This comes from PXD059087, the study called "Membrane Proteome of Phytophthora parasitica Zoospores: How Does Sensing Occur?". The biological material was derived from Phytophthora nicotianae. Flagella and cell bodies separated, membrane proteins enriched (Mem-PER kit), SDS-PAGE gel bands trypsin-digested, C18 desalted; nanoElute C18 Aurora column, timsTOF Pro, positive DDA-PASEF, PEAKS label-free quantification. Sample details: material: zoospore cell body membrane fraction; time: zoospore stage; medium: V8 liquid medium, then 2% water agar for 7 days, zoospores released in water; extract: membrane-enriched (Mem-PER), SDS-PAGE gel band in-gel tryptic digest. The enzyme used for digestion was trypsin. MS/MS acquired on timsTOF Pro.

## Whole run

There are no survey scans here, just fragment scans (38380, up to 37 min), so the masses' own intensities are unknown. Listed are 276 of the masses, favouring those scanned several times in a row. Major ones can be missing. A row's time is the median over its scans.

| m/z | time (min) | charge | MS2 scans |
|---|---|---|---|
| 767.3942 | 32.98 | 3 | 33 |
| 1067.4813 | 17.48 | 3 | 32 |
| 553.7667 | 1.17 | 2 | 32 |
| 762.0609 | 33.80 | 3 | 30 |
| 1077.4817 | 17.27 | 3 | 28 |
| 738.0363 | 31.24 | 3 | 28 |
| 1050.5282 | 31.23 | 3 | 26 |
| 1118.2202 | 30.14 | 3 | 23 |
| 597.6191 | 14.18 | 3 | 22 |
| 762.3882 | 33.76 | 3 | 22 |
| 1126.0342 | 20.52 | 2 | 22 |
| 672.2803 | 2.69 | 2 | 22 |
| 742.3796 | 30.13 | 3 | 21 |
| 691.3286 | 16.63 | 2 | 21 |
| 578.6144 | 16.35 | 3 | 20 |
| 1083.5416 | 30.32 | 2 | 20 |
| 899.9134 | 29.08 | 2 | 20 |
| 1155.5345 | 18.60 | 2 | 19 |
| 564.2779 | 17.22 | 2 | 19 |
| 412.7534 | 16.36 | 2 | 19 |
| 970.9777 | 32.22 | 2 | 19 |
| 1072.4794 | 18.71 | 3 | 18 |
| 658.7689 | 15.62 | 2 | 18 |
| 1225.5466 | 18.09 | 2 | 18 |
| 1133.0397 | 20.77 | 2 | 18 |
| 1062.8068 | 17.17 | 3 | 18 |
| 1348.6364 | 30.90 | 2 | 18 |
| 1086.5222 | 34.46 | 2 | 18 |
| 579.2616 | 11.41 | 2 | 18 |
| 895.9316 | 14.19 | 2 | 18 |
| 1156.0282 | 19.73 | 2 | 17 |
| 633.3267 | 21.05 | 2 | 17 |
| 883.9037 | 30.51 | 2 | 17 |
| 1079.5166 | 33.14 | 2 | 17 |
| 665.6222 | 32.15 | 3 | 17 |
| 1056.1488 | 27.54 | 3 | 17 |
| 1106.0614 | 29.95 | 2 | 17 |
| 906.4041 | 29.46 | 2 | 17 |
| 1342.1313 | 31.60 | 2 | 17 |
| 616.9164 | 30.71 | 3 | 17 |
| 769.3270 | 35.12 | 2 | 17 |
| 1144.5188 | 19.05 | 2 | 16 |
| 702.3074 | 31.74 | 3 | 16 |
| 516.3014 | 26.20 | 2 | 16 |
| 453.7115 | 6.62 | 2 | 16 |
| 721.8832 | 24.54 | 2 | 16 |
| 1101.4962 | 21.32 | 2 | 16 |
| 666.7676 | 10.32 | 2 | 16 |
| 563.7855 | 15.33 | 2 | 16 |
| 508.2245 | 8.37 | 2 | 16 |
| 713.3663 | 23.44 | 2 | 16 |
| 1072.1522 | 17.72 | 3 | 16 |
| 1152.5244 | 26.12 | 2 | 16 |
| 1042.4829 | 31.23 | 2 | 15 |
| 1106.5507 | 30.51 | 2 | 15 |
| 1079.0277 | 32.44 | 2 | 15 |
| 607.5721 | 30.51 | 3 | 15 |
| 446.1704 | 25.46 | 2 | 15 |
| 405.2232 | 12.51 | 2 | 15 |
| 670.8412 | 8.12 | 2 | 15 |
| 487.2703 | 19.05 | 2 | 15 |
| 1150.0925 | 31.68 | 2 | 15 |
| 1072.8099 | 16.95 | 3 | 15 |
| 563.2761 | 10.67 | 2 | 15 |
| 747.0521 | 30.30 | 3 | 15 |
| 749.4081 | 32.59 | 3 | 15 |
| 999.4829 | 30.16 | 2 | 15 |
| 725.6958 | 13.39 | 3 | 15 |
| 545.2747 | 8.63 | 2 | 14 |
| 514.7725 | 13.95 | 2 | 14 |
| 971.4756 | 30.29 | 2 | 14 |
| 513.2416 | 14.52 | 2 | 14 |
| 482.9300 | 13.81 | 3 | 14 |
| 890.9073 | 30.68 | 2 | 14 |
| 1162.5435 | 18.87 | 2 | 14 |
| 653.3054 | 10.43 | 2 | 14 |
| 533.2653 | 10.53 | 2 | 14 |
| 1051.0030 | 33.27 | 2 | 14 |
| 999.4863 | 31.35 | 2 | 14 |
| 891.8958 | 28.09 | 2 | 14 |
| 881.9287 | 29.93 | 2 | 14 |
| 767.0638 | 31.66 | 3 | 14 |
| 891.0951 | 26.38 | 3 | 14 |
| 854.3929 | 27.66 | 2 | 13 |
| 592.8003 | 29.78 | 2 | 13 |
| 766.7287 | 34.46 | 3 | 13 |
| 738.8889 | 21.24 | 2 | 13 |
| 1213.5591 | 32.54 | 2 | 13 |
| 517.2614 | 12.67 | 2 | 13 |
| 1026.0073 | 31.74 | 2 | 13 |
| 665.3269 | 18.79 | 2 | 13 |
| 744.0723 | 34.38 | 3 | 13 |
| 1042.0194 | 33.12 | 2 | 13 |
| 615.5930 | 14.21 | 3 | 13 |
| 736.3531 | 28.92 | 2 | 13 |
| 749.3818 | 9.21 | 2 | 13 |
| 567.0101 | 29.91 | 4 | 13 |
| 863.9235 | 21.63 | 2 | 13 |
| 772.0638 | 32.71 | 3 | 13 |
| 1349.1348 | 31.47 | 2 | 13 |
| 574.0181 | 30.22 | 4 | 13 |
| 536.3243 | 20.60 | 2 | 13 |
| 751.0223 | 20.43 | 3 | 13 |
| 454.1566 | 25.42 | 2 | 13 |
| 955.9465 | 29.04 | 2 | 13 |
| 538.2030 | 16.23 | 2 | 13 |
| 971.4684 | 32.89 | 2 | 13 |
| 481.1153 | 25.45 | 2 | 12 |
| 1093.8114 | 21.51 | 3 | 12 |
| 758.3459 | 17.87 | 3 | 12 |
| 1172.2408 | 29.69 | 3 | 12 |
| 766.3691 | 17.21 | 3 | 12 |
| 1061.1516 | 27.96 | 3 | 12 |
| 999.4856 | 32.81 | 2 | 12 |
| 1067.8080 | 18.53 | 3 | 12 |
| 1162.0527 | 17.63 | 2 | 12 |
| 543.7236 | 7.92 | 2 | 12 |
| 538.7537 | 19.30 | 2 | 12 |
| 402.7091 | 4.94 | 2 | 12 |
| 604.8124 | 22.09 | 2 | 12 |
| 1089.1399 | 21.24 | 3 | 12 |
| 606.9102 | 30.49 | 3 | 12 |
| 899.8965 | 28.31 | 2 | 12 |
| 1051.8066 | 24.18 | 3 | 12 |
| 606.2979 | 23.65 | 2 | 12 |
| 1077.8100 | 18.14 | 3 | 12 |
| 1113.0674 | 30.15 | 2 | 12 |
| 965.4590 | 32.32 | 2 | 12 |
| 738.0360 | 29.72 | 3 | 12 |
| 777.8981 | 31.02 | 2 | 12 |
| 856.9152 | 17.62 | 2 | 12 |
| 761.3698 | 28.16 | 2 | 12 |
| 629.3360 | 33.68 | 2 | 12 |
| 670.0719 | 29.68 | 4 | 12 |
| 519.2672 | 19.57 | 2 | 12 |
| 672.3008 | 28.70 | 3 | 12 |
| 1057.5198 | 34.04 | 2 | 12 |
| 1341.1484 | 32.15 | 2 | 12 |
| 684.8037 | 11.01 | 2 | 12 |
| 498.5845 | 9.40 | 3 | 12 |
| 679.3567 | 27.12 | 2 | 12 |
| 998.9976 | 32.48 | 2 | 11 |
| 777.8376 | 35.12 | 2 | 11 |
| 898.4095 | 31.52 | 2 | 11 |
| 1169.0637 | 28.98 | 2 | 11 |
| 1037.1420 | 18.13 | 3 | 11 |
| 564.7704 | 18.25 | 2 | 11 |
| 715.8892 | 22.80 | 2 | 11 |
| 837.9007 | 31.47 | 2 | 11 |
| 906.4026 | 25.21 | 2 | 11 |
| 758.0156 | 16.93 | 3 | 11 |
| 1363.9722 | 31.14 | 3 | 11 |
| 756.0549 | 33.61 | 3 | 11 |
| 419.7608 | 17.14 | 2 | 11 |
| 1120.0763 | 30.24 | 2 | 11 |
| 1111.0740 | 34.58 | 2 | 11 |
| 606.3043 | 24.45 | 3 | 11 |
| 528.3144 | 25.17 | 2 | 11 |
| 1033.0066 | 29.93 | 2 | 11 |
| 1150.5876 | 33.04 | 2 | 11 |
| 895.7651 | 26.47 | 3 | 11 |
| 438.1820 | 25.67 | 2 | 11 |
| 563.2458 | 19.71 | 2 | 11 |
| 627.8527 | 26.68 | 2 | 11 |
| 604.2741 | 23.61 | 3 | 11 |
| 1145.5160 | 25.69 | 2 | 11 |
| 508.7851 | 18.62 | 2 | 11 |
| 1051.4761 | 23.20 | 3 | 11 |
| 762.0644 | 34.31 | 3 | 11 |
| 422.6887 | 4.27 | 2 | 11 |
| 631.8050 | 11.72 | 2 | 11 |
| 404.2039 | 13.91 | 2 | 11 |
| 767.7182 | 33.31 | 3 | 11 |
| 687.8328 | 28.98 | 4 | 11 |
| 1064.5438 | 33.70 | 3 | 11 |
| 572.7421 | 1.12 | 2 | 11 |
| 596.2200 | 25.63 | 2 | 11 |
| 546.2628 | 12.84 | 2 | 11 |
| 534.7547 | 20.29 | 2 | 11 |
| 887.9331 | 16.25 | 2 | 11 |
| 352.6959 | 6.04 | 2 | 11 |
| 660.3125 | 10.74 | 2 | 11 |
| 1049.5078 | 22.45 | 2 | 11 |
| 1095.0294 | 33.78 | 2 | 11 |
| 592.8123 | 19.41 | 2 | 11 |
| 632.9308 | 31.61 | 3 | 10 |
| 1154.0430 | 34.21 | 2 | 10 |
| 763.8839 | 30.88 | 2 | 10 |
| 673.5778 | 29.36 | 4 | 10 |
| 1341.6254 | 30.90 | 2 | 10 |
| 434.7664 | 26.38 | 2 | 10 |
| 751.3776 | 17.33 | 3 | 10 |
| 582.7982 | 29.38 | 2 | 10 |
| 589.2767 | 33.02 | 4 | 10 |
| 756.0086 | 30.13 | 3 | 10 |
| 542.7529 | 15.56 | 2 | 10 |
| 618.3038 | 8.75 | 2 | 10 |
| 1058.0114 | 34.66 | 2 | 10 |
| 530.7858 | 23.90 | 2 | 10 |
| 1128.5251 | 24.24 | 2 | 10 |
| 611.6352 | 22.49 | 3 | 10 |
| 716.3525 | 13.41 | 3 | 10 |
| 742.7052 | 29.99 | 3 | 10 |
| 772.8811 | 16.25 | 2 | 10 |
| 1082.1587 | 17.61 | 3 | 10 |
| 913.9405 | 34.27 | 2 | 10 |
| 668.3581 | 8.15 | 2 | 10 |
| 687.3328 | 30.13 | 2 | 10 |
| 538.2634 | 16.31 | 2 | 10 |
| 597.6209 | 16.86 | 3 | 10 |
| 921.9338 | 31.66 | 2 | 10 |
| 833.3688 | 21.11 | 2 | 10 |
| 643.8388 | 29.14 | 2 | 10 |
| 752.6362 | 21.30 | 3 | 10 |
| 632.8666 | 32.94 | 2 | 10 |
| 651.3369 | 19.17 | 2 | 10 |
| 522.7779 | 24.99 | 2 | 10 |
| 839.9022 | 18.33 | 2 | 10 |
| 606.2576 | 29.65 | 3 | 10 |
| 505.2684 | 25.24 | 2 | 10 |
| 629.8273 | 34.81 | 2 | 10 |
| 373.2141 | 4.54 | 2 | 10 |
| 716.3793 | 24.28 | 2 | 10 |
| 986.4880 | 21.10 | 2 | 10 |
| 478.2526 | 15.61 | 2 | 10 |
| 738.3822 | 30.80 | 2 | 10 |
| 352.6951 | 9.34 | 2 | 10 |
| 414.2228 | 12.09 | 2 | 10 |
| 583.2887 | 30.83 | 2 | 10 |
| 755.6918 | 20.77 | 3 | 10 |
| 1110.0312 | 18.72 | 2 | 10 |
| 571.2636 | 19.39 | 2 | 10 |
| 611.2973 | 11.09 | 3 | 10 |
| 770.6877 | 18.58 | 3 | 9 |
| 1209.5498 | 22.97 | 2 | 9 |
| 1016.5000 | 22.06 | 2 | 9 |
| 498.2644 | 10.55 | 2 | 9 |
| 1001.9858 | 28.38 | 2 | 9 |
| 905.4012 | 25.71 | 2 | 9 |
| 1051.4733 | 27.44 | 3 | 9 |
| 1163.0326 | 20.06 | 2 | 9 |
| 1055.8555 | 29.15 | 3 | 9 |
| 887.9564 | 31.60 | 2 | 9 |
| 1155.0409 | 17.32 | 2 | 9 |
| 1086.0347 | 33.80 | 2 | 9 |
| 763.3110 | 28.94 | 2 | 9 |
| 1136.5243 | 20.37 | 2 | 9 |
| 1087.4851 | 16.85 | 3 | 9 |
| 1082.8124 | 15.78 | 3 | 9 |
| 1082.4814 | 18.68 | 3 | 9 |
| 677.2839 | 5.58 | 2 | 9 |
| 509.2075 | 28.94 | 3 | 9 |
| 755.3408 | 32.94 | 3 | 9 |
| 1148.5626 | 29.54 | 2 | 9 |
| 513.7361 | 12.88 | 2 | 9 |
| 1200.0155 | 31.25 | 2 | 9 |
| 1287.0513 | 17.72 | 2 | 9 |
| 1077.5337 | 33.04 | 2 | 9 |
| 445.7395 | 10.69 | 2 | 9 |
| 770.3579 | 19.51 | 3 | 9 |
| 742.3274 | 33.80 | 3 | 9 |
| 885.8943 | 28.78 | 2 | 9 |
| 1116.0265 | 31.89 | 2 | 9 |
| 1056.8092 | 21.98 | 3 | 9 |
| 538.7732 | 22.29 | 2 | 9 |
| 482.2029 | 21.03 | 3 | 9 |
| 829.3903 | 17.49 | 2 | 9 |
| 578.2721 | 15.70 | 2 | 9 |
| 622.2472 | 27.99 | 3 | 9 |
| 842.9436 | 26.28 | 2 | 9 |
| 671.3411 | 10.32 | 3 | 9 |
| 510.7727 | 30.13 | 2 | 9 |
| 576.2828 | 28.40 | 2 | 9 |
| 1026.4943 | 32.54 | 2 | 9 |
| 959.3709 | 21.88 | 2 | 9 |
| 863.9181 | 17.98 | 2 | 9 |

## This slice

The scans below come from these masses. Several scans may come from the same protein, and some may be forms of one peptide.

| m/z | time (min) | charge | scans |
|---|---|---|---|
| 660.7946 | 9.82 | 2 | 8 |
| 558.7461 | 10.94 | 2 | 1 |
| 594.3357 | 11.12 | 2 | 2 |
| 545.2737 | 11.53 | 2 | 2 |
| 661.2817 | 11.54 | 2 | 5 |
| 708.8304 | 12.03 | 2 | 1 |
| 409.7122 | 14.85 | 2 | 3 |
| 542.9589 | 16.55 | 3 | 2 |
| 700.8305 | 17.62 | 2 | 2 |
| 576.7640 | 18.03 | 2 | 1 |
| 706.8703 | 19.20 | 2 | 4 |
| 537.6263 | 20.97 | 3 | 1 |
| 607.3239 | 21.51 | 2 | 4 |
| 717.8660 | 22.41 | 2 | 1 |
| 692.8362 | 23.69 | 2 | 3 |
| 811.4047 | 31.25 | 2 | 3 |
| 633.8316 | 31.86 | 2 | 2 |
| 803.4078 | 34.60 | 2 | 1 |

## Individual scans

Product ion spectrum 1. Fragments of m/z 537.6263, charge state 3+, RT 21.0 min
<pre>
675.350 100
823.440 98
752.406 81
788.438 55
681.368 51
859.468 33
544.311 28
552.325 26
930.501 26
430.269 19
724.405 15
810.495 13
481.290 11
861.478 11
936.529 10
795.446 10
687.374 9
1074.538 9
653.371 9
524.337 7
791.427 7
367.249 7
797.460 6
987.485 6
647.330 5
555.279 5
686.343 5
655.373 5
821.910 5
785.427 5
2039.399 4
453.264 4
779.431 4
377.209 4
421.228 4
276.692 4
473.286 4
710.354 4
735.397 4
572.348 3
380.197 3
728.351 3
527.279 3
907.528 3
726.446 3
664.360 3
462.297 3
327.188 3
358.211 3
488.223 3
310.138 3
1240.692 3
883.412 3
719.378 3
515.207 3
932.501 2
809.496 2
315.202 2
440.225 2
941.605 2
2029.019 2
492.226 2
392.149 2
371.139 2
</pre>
Best match: RPINAEAAIMNPVSK - 99%
Protein: Clathrin heavy chain (L915_08423, W2GVQ7)
Ions assigned: 430.269 [y4], 544.311 [y5], 675.350 [y6], 788.438 [y7], 859.468 [y8], 930.501 [y9], 367.249 [b3], 481.290 [b4], 552.325 [b5], 681.368 [b6], 752.406 [b7], 823.440 [b8], 936.529 [b9], 315.202 [y3-H2O], 527.279 [y5-NH3], 421.228 [y8-H2O++], 719.378 [y14-NH3++], 653.371 [a6], 795.446 [a8]

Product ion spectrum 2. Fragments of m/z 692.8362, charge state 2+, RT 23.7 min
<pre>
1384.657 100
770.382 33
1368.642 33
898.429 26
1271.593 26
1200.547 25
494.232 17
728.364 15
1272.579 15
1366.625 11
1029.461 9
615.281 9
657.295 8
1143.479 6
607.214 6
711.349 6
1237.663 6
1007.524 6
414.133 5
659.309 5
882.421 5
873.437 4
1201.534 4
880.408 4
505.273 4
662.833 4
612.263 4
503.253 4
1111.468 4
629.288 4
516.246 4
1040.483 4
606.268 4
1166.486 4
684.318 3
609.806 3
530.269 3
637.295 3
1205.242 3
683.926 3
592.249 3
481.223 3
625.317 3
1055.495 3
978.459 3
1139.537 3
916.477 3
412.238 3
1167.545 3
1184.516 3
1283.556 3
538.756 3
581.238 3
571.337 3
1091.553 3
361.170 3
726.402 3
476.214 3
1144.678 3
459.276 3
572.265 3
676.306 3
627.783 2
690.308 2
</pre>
Best match: IAGNMQLYSMEK - 99%
Protein: Clathrin heavy chain (L915_08423, W2GVQ7)
Ions assigned: 494.232 [y4], 657.295 [y5], 770.382 [y6], 898.429 [y7], 1029.461 [y8], 572.265 [y9++], 1200.547 [y10], 1271.593 [y11], 615.281 [b6], 728.364 [b7], 978.459 [b9], 476.214 [y4-H2O], 880.408 [y7-H2O], 592.249 [y10-NH3++], 627.783 [y11-NH3++], 711.349 [b7-NH3], 873.437 [b8-H2O], 684.318 [p-NH3++]

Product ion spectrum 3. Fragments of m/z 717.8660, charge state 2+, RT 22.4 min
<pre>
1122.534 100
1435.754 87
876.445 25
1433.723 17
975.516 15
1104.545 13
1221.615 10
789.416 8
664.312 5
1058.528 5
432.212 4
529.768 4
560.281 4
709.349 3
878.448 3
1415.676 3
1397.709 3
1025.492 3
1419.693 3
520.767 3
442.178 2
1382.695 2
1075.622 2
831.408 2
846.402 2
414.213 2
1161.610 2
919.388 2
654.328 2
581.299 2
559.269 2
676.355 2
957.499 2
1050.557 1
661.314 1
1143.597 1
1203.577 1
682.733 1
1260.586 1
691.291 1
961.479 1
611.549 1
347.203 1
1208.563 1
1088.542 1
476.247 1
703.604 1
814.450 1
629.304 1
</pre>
Best match: SGESVVSAELETAR - 85%
Protein: ABC transporter domain-containing protein (L915_19043, W2FVL2)
Ions assigned: 347.203 [y3], 476.247 [y4], 789.416 [y7], 876.445 [y8], 975.516 [y9], 1161.610 [y11], 581.299 [y11++], 559.269 [b6], 1260.586 [b13], 957.499 [y9-H2O], 1143.597 [y11-H2O], 709.349 [p-NH3++]

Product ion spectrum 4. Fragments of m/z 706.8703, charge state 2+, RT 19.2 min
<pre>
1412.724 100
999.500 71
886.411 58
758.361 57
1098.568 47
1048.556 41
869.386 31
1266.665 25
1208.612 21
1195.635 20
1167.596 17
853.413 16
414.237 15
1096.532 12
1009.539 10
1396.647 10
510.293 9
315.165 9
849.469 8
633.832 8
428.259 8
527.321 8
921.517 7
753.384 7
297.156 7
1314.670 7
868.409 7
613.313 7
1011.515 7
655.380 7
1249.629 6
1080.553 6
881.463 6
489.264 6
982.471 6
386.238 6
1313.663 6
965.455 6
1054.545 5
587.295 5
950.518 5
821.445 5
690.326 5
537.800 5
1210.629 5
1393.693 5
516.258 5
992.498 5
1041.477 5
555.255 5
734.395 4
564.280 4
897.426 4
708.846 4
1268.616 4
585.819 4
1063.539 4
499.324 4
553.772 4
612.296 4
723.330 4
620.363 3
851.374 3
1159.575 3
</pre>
Best match: VSQVLQGHAGAFAQ - 99%
Protein: Clathrin heavy chain (L915_08423, W2GVQ7)
Ions assigned: 564.280 [y6], 758.361 [y8], 886.411 [y9], 999.500 [y10], 1098.568 [y11], 1313.663 [y13], 315.165 [b3], 414.237 [b4], 527.321 [b5], 655.380 [b6], 849.469 [b8], 489.264 [b10++], 1048.556 [b11], 1195.635 [b12], 1266.665 [b13], 633.832 [b13++], 869.386 [y9-NH3], 982.471 [y10-NH3], 297.156 [b3-H2O], 510.293 [b5-NH3], 1249.629 [b13-NH3], 499.324 [a5], 1314.670 [y13 isotope]

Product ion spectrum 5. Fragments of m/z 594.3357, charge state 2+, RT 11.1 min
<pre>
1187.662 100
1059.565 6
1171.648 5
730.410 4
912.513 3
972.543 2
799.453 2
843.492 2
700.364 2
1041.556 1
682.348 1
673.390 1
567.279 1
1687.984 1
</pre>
Best match: KSEIGANVIEK - 99%
Protein: Calcium-transporting ATPase (L914_21162, W2M4E3)
Ions assigned: 673.390 [y6], 730.410 [y7], 843.492 [y8], 972.543 [y9], 1059.565 [y10], 700.364 [b7], 912.513 [b9], 1041.556 [b10], 682.348 [b7-H2O], 1187.662 [p]

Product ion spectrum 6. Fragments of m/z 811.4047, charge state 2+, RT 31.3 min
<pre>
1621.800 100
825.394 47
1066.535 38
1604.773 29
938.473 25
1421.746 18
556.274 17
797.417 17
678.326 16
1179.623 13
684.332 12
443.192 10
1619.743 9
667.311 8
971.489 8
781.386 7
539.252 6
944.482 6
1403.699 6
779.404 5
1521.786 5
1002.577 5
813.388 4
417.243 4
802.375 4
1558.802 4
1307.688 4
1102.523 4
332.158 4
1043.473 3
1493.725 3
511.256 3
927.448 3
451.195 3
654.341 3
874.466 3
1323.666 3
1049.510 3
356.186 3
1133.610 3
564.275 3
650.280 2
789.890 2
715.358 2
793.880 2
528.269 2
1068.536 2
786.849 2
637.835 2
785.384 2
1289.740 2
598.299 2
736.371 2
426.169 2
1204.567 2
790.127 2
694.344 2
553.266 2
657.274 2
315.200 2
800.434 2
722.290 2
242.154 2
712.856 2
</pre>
Best match: AENQLQIFNM[Oxidation]ELR - 99%
Protein: Clathrin heavy chain (L915_08423, W2GVQ7)
Ions assigned: 417.243 [y3], 564.275 [y4], 678.326 [y5], 825.394 [y6], 938.473 [y7], 1066.535 [y8], 1179.623 [y9], 1307.688 [y10], 654.341 [y10++], 1421.746 [y11], 443.192 [b4], 556.274 [b5], 684.332 [b6], 797.417 [b7], 944.482 [b8], 1049.510 [y8-NH3], 1403.699 [y11-H2O], 426.169 [b4-NH3], 539.252 [b5-NH3], 667.311 [b6-NH3], 779.404 [b7-H2O], 927.448 [b8-NH3], 1621.800 [p]

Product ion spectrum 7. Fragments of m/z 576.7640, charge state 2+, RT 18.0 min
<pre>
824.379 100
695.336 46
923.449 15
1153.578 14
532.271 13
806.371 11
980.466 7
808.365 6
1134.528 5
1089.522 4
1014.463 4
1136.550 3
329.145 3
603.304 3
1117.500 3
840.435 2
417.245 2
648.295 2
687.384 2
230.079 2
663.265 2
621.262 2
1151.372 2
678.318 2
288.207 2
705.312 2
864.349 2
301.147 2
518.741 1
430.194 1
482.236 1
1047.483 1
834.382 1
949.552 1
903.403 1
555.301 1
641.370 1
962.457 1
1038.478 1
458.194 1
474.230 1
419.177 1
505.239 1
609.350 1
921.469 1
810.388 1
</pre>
Best match: DGGVEYDEIR - 99%
Protein: Calcium-transporting ATPase (L914_21162, W2M4E3)
Ions assigned: 288.207 [y2], 417.245 [y3], 532.271 [y4], 695.336 [y5], 824.379 [y6], 923.449 [y7], 980.466 [y8], 230.079 [b3], 329.145 [b4], 458.194 [b5], 621.262 [b6], 678.318 [y5-NH3], 806.371 [y6-H2O], 962.457 [y8-H2O], 430.194 [a5]

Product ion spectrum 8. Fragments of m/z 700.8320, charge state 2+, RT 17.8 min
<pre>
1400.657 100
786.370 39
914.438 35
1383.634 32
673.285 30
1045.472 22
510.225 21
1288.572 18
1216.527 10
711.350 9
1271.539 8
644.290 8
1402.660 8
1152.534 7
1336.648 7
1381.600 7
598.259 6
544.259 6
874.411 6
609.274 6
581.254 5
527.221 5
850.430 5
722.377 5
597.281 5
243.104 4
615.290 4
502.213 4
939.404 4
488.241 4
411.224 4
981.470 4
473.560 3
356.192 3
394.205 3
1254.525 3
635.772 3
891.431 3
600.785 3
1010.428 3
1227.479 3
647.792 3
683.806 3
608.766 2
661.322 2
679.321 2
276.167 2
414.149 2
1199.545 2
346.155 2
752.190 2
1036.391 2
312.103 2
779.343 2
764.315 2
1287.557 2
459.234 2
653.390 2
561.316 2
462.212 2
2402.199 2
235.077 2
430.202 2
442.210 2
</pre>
Against scan 2, the neutral mass is about 15.99 Da heavier. Recurring here: that scan's b6. Moved by the same mass: scan 2's y4 to 510.225, y5 to 673.285, y6 to 786.370, y7 to 914.438, y8 to 1045.472.
Best match: IAGNMQLYSM[Oxidation]EK - 99%
Protein: Clathrin heavy chain (L915_08423, W2GVQ7)
Ions assigned: 510.225 [y4], 673.285 [y5], 786.370 [y6], 914.438 [y7], 1045.472 [y8], 1216.527 [y10], 608.766 [y10++], 1287.557 [y11], 644.290 [y11++], 356.192 [b4], 615.290 [b6], 891.431 [b8], 1254.525 [b11], 850.430 [y7-CH4SO], 981.470 [y8-CH4SO], 1152.534 [y10-CH4SO], 635.772 [y11-NH3++], 597.281 [b6-H2O], 598.259 [b6-NH3], 711.350 [b7-NH3], 874.411 [b8-NH3], 1400.657 [p]

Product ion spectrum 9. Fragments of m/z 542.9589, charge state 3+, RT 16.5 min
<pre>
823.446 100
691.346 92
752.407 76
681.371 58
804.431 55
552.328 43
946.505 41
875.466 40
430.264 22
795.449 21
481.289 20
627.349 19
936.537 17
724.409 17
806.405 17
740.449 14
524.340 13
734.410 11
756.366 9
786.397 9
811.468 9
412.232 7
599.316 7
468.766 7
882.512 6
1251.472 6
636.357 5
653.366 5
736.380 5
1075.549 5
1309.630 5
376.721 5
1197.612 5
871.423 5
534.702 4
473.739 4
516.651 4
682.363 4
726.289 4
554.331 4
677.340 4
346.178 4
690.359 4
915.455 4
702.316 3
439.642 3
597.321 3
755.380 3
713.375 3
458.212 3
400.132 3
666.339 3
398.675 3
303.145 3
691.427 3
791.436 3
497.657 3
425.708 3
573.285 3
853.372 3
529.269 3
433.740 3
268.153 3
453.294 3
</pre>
Compared with scan 1, the neutral mass is about 16.00 Da heavier. The peaks in common include that scan's b4, b5, b6, b7, b8, b9 and y4. Moved by the same mass: scan 1's y6 to 691.346, y7 to 804.431, y8 to 875.466, y9 to 946.505.
Best match: RPINAEAAIM[Oxidation]NPVSK - 99%
Protein: Clathrin heavy chain (L915_08423, W2GVQ7)
Ions assigned: 430.264 [y4], 691.346 [y6], 346.178 [y6++], 804.431 [y7], 875.466 [y8], 946.505 [y9], 1075.549 [y10], 481.289 [b4], 552.328 [b5], 681.371 [b6], 752.407 [b7], 823.446 [b8], 936.537 [b9], 468.766 [b9++], 1197.612 [b11], 627.349 [y6-CH4SO], 811.468 [y8-CH4SO], 882.512 [y9-CH4SO], 529.269 [y10-H2O++], 268.153 [b5-NH3++], 453.294 [a4], 724.409 [a7], 795.449 [a8], 458.212 [internal M[Oxidation]NPV]

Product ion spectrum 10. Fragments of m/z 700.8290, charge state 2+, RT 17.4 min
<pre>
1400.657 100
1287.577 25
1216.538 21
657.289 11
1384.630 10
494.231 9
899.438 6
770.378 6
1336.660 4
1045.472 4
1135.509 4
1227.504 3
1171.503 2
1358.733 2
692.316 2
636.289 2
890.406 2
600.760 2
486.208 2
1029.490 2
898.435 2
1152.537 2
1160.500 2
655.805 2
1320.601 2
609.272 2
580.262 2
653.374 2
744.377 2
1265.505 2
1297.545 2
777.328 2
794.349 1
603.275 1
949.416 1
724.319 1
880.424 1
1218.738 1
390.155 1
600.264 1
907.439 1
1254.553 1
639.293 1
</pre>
Same precursor as scan 8 and at about the same time. A modification may sit on another residue here, which would move the fragments between the two sites. The peaks in common include that scan's b11, y8, y10 and y11.
Best match: IAGNM[Oxidation]QLYSMEK - 99%
Protein: Clathrin heavy chain (L915_08423, W2GVQ7)
Ions assigned: 494.231 [y4], 657.289 [y5], 770.378 [y6], 898.435 [y7], 1045.472 [y8], 580.262 [y9++], 1216.538 [y10], 1287.577 [y11], 744.377 [b7], 907.439 [b8], 1254.553 [b11], 880.424 [y7-H2O], 1152.537 [y10-CH4SO], 600.264 [y10-NH3++], 486.208 [b5-NH3], 890.406 [b8-NH3], 692.316 [p-NH3++], 1400.657 [p]

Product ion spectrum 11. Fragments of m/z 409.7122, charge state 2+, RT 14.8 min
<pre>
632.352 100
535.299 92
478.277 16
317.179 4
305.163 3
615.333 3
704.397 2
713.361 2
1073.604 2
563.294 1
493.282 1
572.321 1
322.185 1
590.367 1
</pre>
Best match: DAPGGVFR - 99%
Protein: Clathrin heavy chain (L915_08423, W2GVQ7)
Ions assigned: 322.185 [y2], 478.277 [y4], 535.299 [y5], 632.352 [y6], 305.163 [y2-NH3], 615.333 [y6-NH3]

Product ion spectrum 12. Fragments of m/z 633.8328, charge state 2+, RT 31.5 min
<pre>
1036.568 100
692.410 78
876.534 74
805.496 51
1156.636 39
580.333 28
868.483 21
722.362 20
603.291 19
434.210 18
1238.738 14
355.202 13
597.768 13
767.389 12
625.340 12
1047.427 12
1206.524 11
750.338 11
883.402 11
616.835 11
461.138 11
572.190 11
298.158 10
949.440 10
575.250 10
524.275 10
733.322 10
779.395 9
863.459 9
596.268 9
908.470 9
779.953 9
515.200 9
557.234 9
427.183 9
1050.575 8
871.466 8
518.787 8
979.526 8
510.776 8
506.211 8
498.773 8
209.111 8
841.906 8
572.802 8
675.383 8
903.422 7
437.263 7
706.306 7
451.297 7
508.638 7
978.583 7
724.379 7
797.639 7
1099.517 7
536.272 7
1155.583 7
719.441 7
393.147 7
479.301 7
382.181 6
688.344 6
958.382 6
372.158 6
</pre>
Best match: TEC[Carbamidomethyl]ALLQYIR - 90%
Protein: Calcium-transporting ATPase (L914_21162, W2M4E3)
Ions assigned: 692.410 [y5], 805.496 [y6], 876.534 [y7], 1036.568 [y8], 518.787 [y8++], 575.250 [b5], 688.344 [b6], 675.383 [y5-NH3], 557.234 [b5-H2O]

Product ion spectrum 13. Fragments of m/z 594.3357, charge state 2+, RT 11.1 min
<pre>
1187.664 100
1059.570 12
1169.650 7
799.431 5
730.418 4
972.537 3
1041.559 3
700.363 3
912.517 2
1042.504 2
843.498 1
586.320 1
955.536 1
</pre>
Same precursor as scan 5 and at about the same time. Recurring here: that scan's b7, b9, b10, y8, y9 and y10.
Best match: KSEIGANVIEK - 99%
Protein: Calcium-transporting ATPase (L914_21162, W2M4E3)
Ions assigned: 843.498 [y8], 972.537 [y9], 1059.570 [y10], 586.320 [b6], 700.363 [b7], 799.431 [b8], 912.517 [b9], 1041.559 [b10], 1187.664 [p]

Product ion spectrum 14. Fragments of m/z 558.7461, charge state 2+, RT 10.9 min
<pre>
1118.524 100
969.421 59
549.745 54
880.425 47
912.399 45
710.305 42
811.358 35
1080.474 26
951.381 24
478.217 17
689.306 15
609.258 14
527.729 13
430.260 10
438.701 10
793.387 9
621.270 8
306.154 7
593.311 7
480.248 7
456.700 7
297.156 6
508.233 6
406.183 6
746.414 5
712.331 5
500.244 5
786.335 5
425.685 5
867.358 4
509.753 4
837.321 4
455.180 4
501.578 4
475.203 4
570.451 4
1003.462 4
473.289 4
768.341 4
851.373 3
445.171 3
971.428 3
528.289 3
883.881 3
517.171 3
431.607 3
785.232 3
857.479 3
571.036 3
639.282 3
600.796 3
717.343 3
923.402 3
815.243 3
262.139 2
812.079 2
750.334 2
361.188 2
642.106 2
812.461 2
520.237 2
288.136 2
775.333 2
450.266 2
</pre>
Best match: FGTTTMESDK - 99%
Protein: Clathrin heavy chain (L915_08423, W2GVQ7)
Ions assigned: 262.139 [y2], 478.217 [y4], 609.258 [y5], 710.305 [y6], 811.358 [y7], 406.183 [y7++], 912.399 [y8], 456.700 [y8++], 969.421 [y9], 508.233 [b5], 639.282 [b6], 288.136 [b3-H2O], 621.270 [b6-H2O], 480.248 [a5], 549.745 [p-H2O++]

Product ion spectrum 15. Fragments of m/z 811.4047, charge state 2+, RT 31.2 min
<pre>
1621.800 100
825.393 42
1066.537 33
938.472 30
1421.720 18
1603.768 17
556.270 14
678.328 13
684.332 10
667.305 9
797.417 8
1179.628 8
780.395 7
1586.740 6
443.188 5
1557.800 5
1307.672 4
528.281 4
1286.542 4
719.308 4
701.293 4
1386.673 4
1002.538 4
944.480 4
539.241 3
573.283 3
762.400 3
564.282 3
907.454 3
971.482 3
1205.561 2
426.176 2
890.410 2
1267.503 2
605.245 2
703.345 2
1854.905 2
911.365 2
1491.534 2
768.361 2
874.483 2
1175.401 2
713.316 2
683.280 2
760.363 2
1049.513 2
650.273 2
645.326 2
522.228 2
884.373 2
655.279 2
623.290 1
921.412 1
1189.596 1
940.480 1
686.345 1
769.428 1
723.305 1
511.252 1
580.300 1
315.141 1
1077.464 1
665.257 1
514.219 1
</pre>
The same precursor as scan 6 and at about the same time. Recurring here: scan 6's y4, y5, y6, y7, y8, y9, y10 and y11.
Best match: AENQLQIFNM[Oxidation]ELR - 99%
Protein: Clathrin heavy chain (L915_08423, W2GVQ7)
Ions assigned: 564.282 [y4], 678.328 [y5], 825.393 [y6], 938.472 [y7], 1066.537 [y8], 1179.628 [y9], 1307.672 [y10], 1421.720 [y11], 443.188 [b4], 556.270 [b5], 684.332 [b6], 797.417 [b7], 944.480 [b8], 1205.561 [b10], 874.483 [y7-CH4SO], 1002.538 [y8-CH4SO], 1049.513 [y8-NH3], 539.241 [b5-NH3], 667.305 [b6-NH3], 780.395 [b7-NH3], 528.281 [a5], 1621.800 [p]

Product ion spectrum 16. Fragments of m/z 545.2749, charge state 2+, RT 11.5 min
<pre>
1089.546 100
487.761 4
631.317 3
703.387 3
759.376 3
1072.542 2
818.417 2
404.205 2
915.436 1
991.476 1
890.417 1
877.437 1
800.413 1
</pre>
Best match: DRDAPGGVFR - 90%
Protein: Clathrin heavy chain (L915_08423, W2GVQ7)
Ions assigned: 703.387 [y7], 818.417 [y8], 487.761 [y9++], 915.436 [b9], 800.413 [y8-H2O], 1089.546 [p]

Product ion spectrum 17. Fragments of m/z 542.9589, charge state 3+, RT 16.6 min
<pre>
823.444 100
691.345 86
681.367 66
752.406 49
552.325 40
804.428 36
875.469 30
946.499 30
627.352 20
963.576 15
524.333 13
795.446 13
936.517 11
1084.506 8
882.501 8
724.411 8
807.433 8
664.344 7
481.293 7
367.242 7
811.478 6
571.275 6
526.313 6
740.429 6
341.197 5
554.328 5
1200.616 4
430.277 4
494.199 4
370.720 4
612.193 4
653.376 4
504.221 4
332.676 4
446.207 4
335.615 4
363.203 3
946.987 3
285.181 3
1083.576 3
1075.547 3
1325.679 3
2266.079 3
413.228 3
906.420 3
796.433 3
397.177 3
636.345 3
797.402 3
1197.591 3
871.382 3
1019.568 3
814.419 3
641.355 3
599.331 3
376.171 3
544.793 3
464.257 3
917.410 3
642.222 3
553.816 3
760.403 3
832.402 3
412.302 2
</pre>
The same precursor as scan 9 and at about the same time. Shared peaks include that scan's b8, b9, b11, y6, y7, y8, y9 and y10.
Best match: RPINAEAAIM[Oxidation]NPVSK - 99%
Protein: Clathrin heavy chain (L915_08423, W2GVQ7)
Ions assigned: 691.345 [y6], 804.428 [y7], 875.469 [y8], 946.499 [y9], 1075.547 [y10], 367.242 [b3], 481.293 [b4], 552.325 [b5], 681.367 [b6], 752.406 [b7], 823.444 [b8], 936.517 [b9], 1083.576 [b10], 1197.591 [b11], 740.429 [y7-CH4SO], 882.501 [y9-CH4SO], 464.257 [b4-NH3], 664.344 [b6-NH3], 332.676 [b6-NH3++], 1019.568 [b10-CH4SO], 524.333 [a5], 653.376 [a6], 724.411 [a7], 795.446 [a8], 446.207 [internal AIM[Oxidation]N]

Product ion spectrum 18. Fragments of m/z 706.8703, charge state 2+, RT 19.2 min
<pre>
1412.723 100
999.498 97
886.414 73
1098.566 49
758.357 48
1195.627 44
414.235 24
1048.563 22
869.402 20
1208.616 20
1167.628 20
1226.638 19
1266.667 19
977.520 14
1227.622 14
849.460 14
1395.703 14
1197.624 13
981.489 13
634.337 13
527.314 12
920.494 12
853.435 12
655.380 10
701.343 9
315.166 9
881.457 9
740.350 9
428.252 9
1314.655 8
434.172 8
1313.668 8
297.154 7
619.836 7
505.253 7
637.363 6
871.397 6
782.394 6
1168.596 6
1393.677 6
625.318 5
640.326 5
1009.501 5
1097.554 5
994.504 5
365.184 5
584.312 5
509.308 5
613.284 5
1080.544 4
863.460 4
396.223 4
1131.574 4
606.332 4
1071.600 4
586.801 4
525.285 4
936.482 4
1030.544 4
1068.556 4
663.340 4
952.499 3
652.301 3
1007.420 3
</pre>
Same precursor as scan 4 and at about the same time. Shared peaks include that scan's b11, b12, b13, y8, y9, y10, y11 and y13.
Best match: VSQVLQGHAGAFAQ - 99%
Protein: Clathrin heavy chain (L915_08423, W2GVQ7)
Ions assigned: 365.184 [y3], 701.343 [y7], 758.357 [y8], 886.414 [y9], 999.498 [y10], 1098.566 [y11], 1226.638 [y12], 1313.668 [y13], 315.166 [b3], 414.235 [b4], 527.314 [b5], 655.380 [b6], 849.460 [b8], 920.494 [b9], 977.520 [b10], 1048.563 [b11], 1195.627 [b12], 1266.667 [b13], 869.402 [y9-NH3], 297.154 [b3-H2O], 396.223 [b4-H2O], 509.308 [b5-H2O], 637.363 [b6-H2O], 1030.544 [b11-H2O], 625.318 [b13-NH3++], 1167.628 [a12], 428.252 [internal SQVL]

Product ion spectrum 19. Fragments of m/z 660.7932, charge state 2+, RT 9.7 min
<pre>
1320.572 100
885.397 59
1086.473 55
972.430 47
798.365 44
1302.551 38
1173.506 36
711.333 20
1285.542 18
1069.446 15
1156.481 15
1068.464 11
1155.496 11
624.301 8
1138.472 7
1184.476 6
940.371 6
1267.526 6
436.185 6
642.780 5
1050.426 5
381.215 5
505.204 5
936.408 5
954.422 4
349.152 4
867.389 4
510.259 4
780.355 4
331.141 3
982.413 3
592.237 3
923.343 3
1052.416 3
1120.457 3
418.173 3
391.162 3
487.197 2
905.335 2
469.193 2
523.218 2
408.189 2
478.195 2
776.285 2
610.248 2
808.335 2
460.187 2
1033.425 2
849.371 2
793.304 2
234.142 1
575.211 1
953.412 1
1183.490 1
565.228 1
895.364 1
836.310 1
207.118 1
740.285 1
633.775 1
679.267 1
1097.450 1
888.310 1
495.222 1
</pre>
Best match: FSNSSSSNEFSK - 99%
Ions assigned: 381.215 [y3], 510.259 [y4], 624.301 [y5], 711.333 [y6], 798.365 [y7], 885.397 [y8], 972.430 [y9], 1086.473 [y10], 1173.506 [y11], 349.152 [b3], 436.185 [b4], 523.218 [b5], 610.248 [b6], 940.371 [b9], 780.355 [y7-H2O], 867.389 [y8-H2O], 954.422 [y9-H2O], 1068.464 [y10-H2O], 1069.446 [y10-NH3], 1155.496 [y11-H2O], 1156.481 [y11-NH3], 331.141 [b3-H2O], 418.173 [b4-H2O], 505.204 [b5-H2O], 592.237 [b6-H2O], 679.267 [b7-H2O], 923.343 [b9-NH3], 408.189 [a4], 495.222 [a5], 1320.572 [p], 391.162 [internal NEF], 478.195 [internal SNEF]

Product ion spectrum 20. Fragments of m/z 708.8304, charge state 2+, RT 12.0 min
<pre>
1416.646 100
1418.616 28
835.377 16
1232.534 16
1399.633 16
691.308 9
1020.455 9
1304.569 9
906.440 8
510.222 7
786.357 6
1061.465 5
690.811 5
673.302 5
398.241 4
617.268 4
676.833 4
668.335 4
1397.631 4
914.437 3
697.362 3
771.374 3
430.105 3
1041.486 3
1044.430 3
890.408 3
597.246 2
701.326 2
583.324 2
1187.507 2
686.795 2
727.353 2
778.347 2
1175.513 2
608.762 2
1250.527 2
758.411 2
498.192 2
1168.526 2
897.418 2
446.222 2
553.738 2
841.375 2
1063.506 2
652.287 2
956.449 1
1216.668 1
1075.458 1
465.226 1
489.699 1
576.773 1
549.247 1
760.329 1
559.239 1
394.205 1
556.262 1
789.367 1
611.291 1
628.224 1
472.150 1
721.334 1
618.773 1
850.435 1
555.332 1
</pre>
Compared with scan 8, the neutral mass is about 16.00 Da heavier. Shared peaks include scan 8's y4, y6 and y7. Shifted by that mass, divided by the ion's charge: that scan's y8 to 1061.465, y10 to 1232.534, y11++ to 652.287.
Best match: IAGNM[Oxidation]QLYSM[Oxidation]EK - 90%
Protein: Clathrin heavy chain (L915_08423, W2GVQ7)
Ions assigned: 510.222 [y4], 786.357 [y6], 914.437 [y7], 1061.465 [y8], 1175.513 [y9], 1232.534 [y10], 652.287 [y11++], 446.222 [y4-CH4SO], 850.435 [y7-CH4SO], 897.418 [y7-NH3], 1044.430 [y8-NH3], 1168.526 [y10-CH4SO], 727.353 [b7-NH3], 890.408 [b8-NH3], 676.833 [p-CH4SO++], 1416.646 [p]

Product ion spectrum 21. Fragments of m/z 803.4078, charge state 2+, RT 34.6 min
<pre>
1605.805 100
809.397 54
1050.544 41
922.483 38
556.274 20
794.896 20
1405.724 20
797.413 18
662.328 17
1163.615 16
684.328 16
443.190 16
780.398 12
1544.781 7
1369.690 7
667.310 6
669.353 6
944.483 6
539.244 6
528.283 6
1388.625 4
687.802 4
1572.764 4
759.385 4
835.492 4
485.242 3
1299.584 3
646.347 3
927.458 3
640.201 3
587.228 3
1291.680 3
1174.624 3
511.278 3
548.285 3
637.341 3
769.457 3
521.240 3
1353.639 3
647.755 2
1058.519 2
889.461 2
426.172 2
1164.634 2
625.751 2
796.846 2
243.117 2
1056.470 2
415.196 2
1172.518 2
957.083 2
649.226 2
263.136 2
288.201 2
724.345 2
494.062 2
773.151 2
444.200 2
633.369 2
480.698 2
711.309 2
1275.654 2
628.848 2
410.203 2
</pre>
Relative to scan 6, this peptide measures about 15.99 Da lighter. Shared peaks include that scan's b4, b5, b6, b7 and b8. Moved by the same mass: that scan's y4 to 548.285, y5 to 662.328, y6 to 809.397, y7 to 922.483, y8 to 1050.544.
Best match: AENQLQIFNMELR - 99%
Protein: Clathrin heavy chain (L915_08423, W2GVQ7)
Ions assigned: 288.201 [y2], 548.285 [y4], 662.328 [y5], 809.397 [y6], 922.483 [y7], 1050.544 [y8], 1163.615 [y9], 1291.680 [y10], 646.347 [y10++], 1405.724 [y11], 443.190 [b4], 556.274 [b5], 684.328 [b6], 797.413 [b7], 944.483 [b8], 1058.519 [b9], 637.341 [y10-H2O++], 759.385 [y12-NH3++], 539.244 [b5-NH3], 667.310 [b6-NH3], 780.398 [b7-NH3], 927.458 [b8-NH3], 1172.518 [b10-NH3], 415.196 [a4], 794.896 [p-NH3++], 1605.805 [p]

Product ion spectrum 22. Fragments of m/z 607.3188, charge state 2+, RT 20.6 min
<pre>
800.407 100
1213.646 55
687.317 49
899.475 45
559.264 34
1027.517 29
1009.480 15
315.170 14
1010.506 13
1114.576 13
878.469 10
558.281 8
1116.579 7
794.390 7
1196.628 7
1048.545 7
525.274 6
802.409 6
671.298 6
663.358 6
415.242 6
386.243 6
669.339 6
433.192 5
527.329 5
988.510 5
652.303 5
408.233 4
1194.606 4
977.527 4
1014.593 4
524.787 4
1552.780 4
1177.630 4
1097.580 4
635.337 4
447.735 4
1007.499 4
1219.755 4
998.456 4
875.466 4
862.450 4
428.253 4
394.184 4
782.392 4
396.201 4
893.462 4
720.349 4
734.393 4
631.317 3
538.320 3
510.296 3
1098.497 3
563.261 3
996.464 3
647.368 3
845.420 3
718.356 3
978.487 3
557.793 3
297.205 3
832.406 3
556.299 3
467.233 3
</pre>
Compared with scan 4, this peptide measures about 199.10 Da lighter. The peaks in common include that scan's b3, b5 and b11. Shifted by that mass: scan 4's y8 to 559.264 (y6 here), y9 to 687.317 (y7 here), y10 to 800.407 (y8 here), y11 to 899.475 (y9 here), y13 to 1114.576 (y11 here).
Best match: VSQVLQGHAGAF - 99%
Protein: Clathrin heavy chain (L915_08423, W2GVQ7)
Ions assigned: 559.264 [y6], 687.317 [y7], 800.407 [y8], 899.475 [y9], 1027.517 [y10], 1114.576 [y11], 557.793 [y11++], 315.170 [b3], 527.329 [b5], 977.527 [b10], 1048.545 [b11], 524.787 [b11++], 1010.506 [y10-NH3], 510.296 [b5-NH3], 1213.646 [p], 394.184 [internal QGHA], 428.253 [internal SQVL]

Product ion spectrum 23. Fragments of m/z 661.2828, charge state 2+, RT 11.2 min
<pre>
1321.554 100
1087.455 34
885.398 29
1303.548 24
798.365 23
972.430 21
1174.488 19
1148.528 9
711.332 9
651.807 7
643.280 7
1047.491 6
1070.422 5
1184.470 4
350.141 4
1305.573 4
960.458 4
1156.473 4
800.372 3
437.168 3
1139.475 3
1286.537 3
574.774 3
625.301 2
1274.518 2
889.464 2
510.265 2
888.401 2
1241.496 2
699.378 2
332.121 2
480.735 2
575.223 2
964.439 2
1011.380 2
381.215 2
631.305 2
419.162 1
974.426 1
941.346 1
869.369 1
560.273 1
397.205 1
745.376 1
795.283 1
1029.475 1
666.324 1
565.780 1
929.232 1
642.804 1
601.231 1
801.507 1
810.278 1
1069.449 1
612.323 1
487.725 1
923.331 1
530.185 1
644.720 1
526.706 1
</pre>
Against scan 19, this peptide measures about 0.98 Da heavier. Recurring here: scan 19's y3, y6, y7, y8 and y9. Moved by the same mass: scan 19's b4 to 437.168, b9 to 941.346, y10 to 1087.455, y11 to 1174.488.
Best match: FSN[Deamidated]SSSSNEFSK - 99%
Ions assigned: 381.215 [y3], 711.332 [y6], 798.365 [y7], 885.398 [y8], 972.430 [y9], 1087.455 [y10], 1174.488 [y11], 437.168 [b4], 941.346 [b9], 1069.449 [y10-H2O], 1156.473 [y11-H2O], 332.121 [b3-H2O], 419.162 [b4-H2O], 795.283 [b8-NH3], 1321.554 [p]

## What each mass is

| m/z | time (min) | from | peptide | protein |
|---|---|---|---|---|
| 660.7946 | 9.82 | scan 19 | FSNSSSSNEFSK | - |
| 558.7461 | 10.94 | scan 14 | FGTTTMESDK | Clathrin heavy chain (W2GVQ7) |
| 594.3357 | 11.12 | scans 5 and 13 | KSEIGANVIEK | Calcium-transporting ATPase (W2M4E3) |
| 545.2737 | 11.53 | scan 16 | DRDAPGGVFR | Clathrin heavy chain (W2GVQ7) |
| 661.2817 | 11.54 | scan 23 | FSN[Deamidated]SSSSNEFSK | - |
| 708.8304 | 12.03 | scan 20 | IAGNM[Oxidation]QLYSM[Oxidation]EK | Clathrin heavy chain (W2GVQ7) |
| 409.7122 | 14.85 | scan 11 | DAPGGVFR | Clathrin heavy chain (W2GVQ7) |
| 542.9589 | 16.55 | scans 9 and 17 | RPINAEAAIM[Oxidation]NPVSK | Clathrin heavy chain (W2GVQ7) |
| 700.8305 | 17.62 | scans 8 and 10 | IAGNM[Oxidation]QLYSMEK | Clathrin heavy chain (W2GVQ7) |
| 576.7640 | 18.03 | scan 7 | DGGVEYDEIR | Calcium-transporting ATPase (W2M4E3) |
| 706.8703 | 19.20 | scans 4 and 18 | VSQVLQGHAGAFAQ | Clathrin heavy chain (W2GVQ7) |
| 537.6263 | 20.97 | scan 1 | RPINAEAAIMNPVSK | Clathrin heavy chain (W2GVQ7) |
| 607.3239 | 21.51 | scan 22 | VSQVLQGHAGAF | Clathrin heavy chain (W2GVQ7) |
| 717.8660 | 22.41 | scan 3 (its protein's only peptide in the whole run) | SGESVVSAELETAR | ABC transporter domain-containing protein (W2FVL2) (rests on one peptide) |
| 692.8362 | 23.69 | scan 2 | IAGNMQLYSMEK | Clathrin heavy chain (W2GVQ7) |
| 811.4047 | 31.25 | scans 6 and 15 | AENQLQIFNM[Oxidation]ELR | Clathrin heavy chain (W2GVQ7) |
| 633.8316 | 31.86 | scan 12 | TEC[Carbamidomethyl]ALLQYIR | Calcium-transporting ATPase (W2M4E3) |
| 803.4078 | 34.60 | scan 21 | AENQLQIFNMELR | Clathrin heavy chain (W2GVQ7) |

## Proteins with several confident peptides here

- Scans 1, 2, 4, 6, 8, 9, 10, 11, 14, 15, 16, 17, 18, 20, 21 and 22: 8 peptides of Clathrin heavy chain (L915_08423, W2GVQ7). These scans cover residues 27-36, 64-78, 84-96, 179-190, 192-205 and 240-249 of its 1719 residues.
- Scans 5, 7, 12 and 13: 3 peptides of Calcium-transporting ATPase (L914_21162, W2M4E3). These scans cover residues 480-499 and 561-571 of its 1059 residues.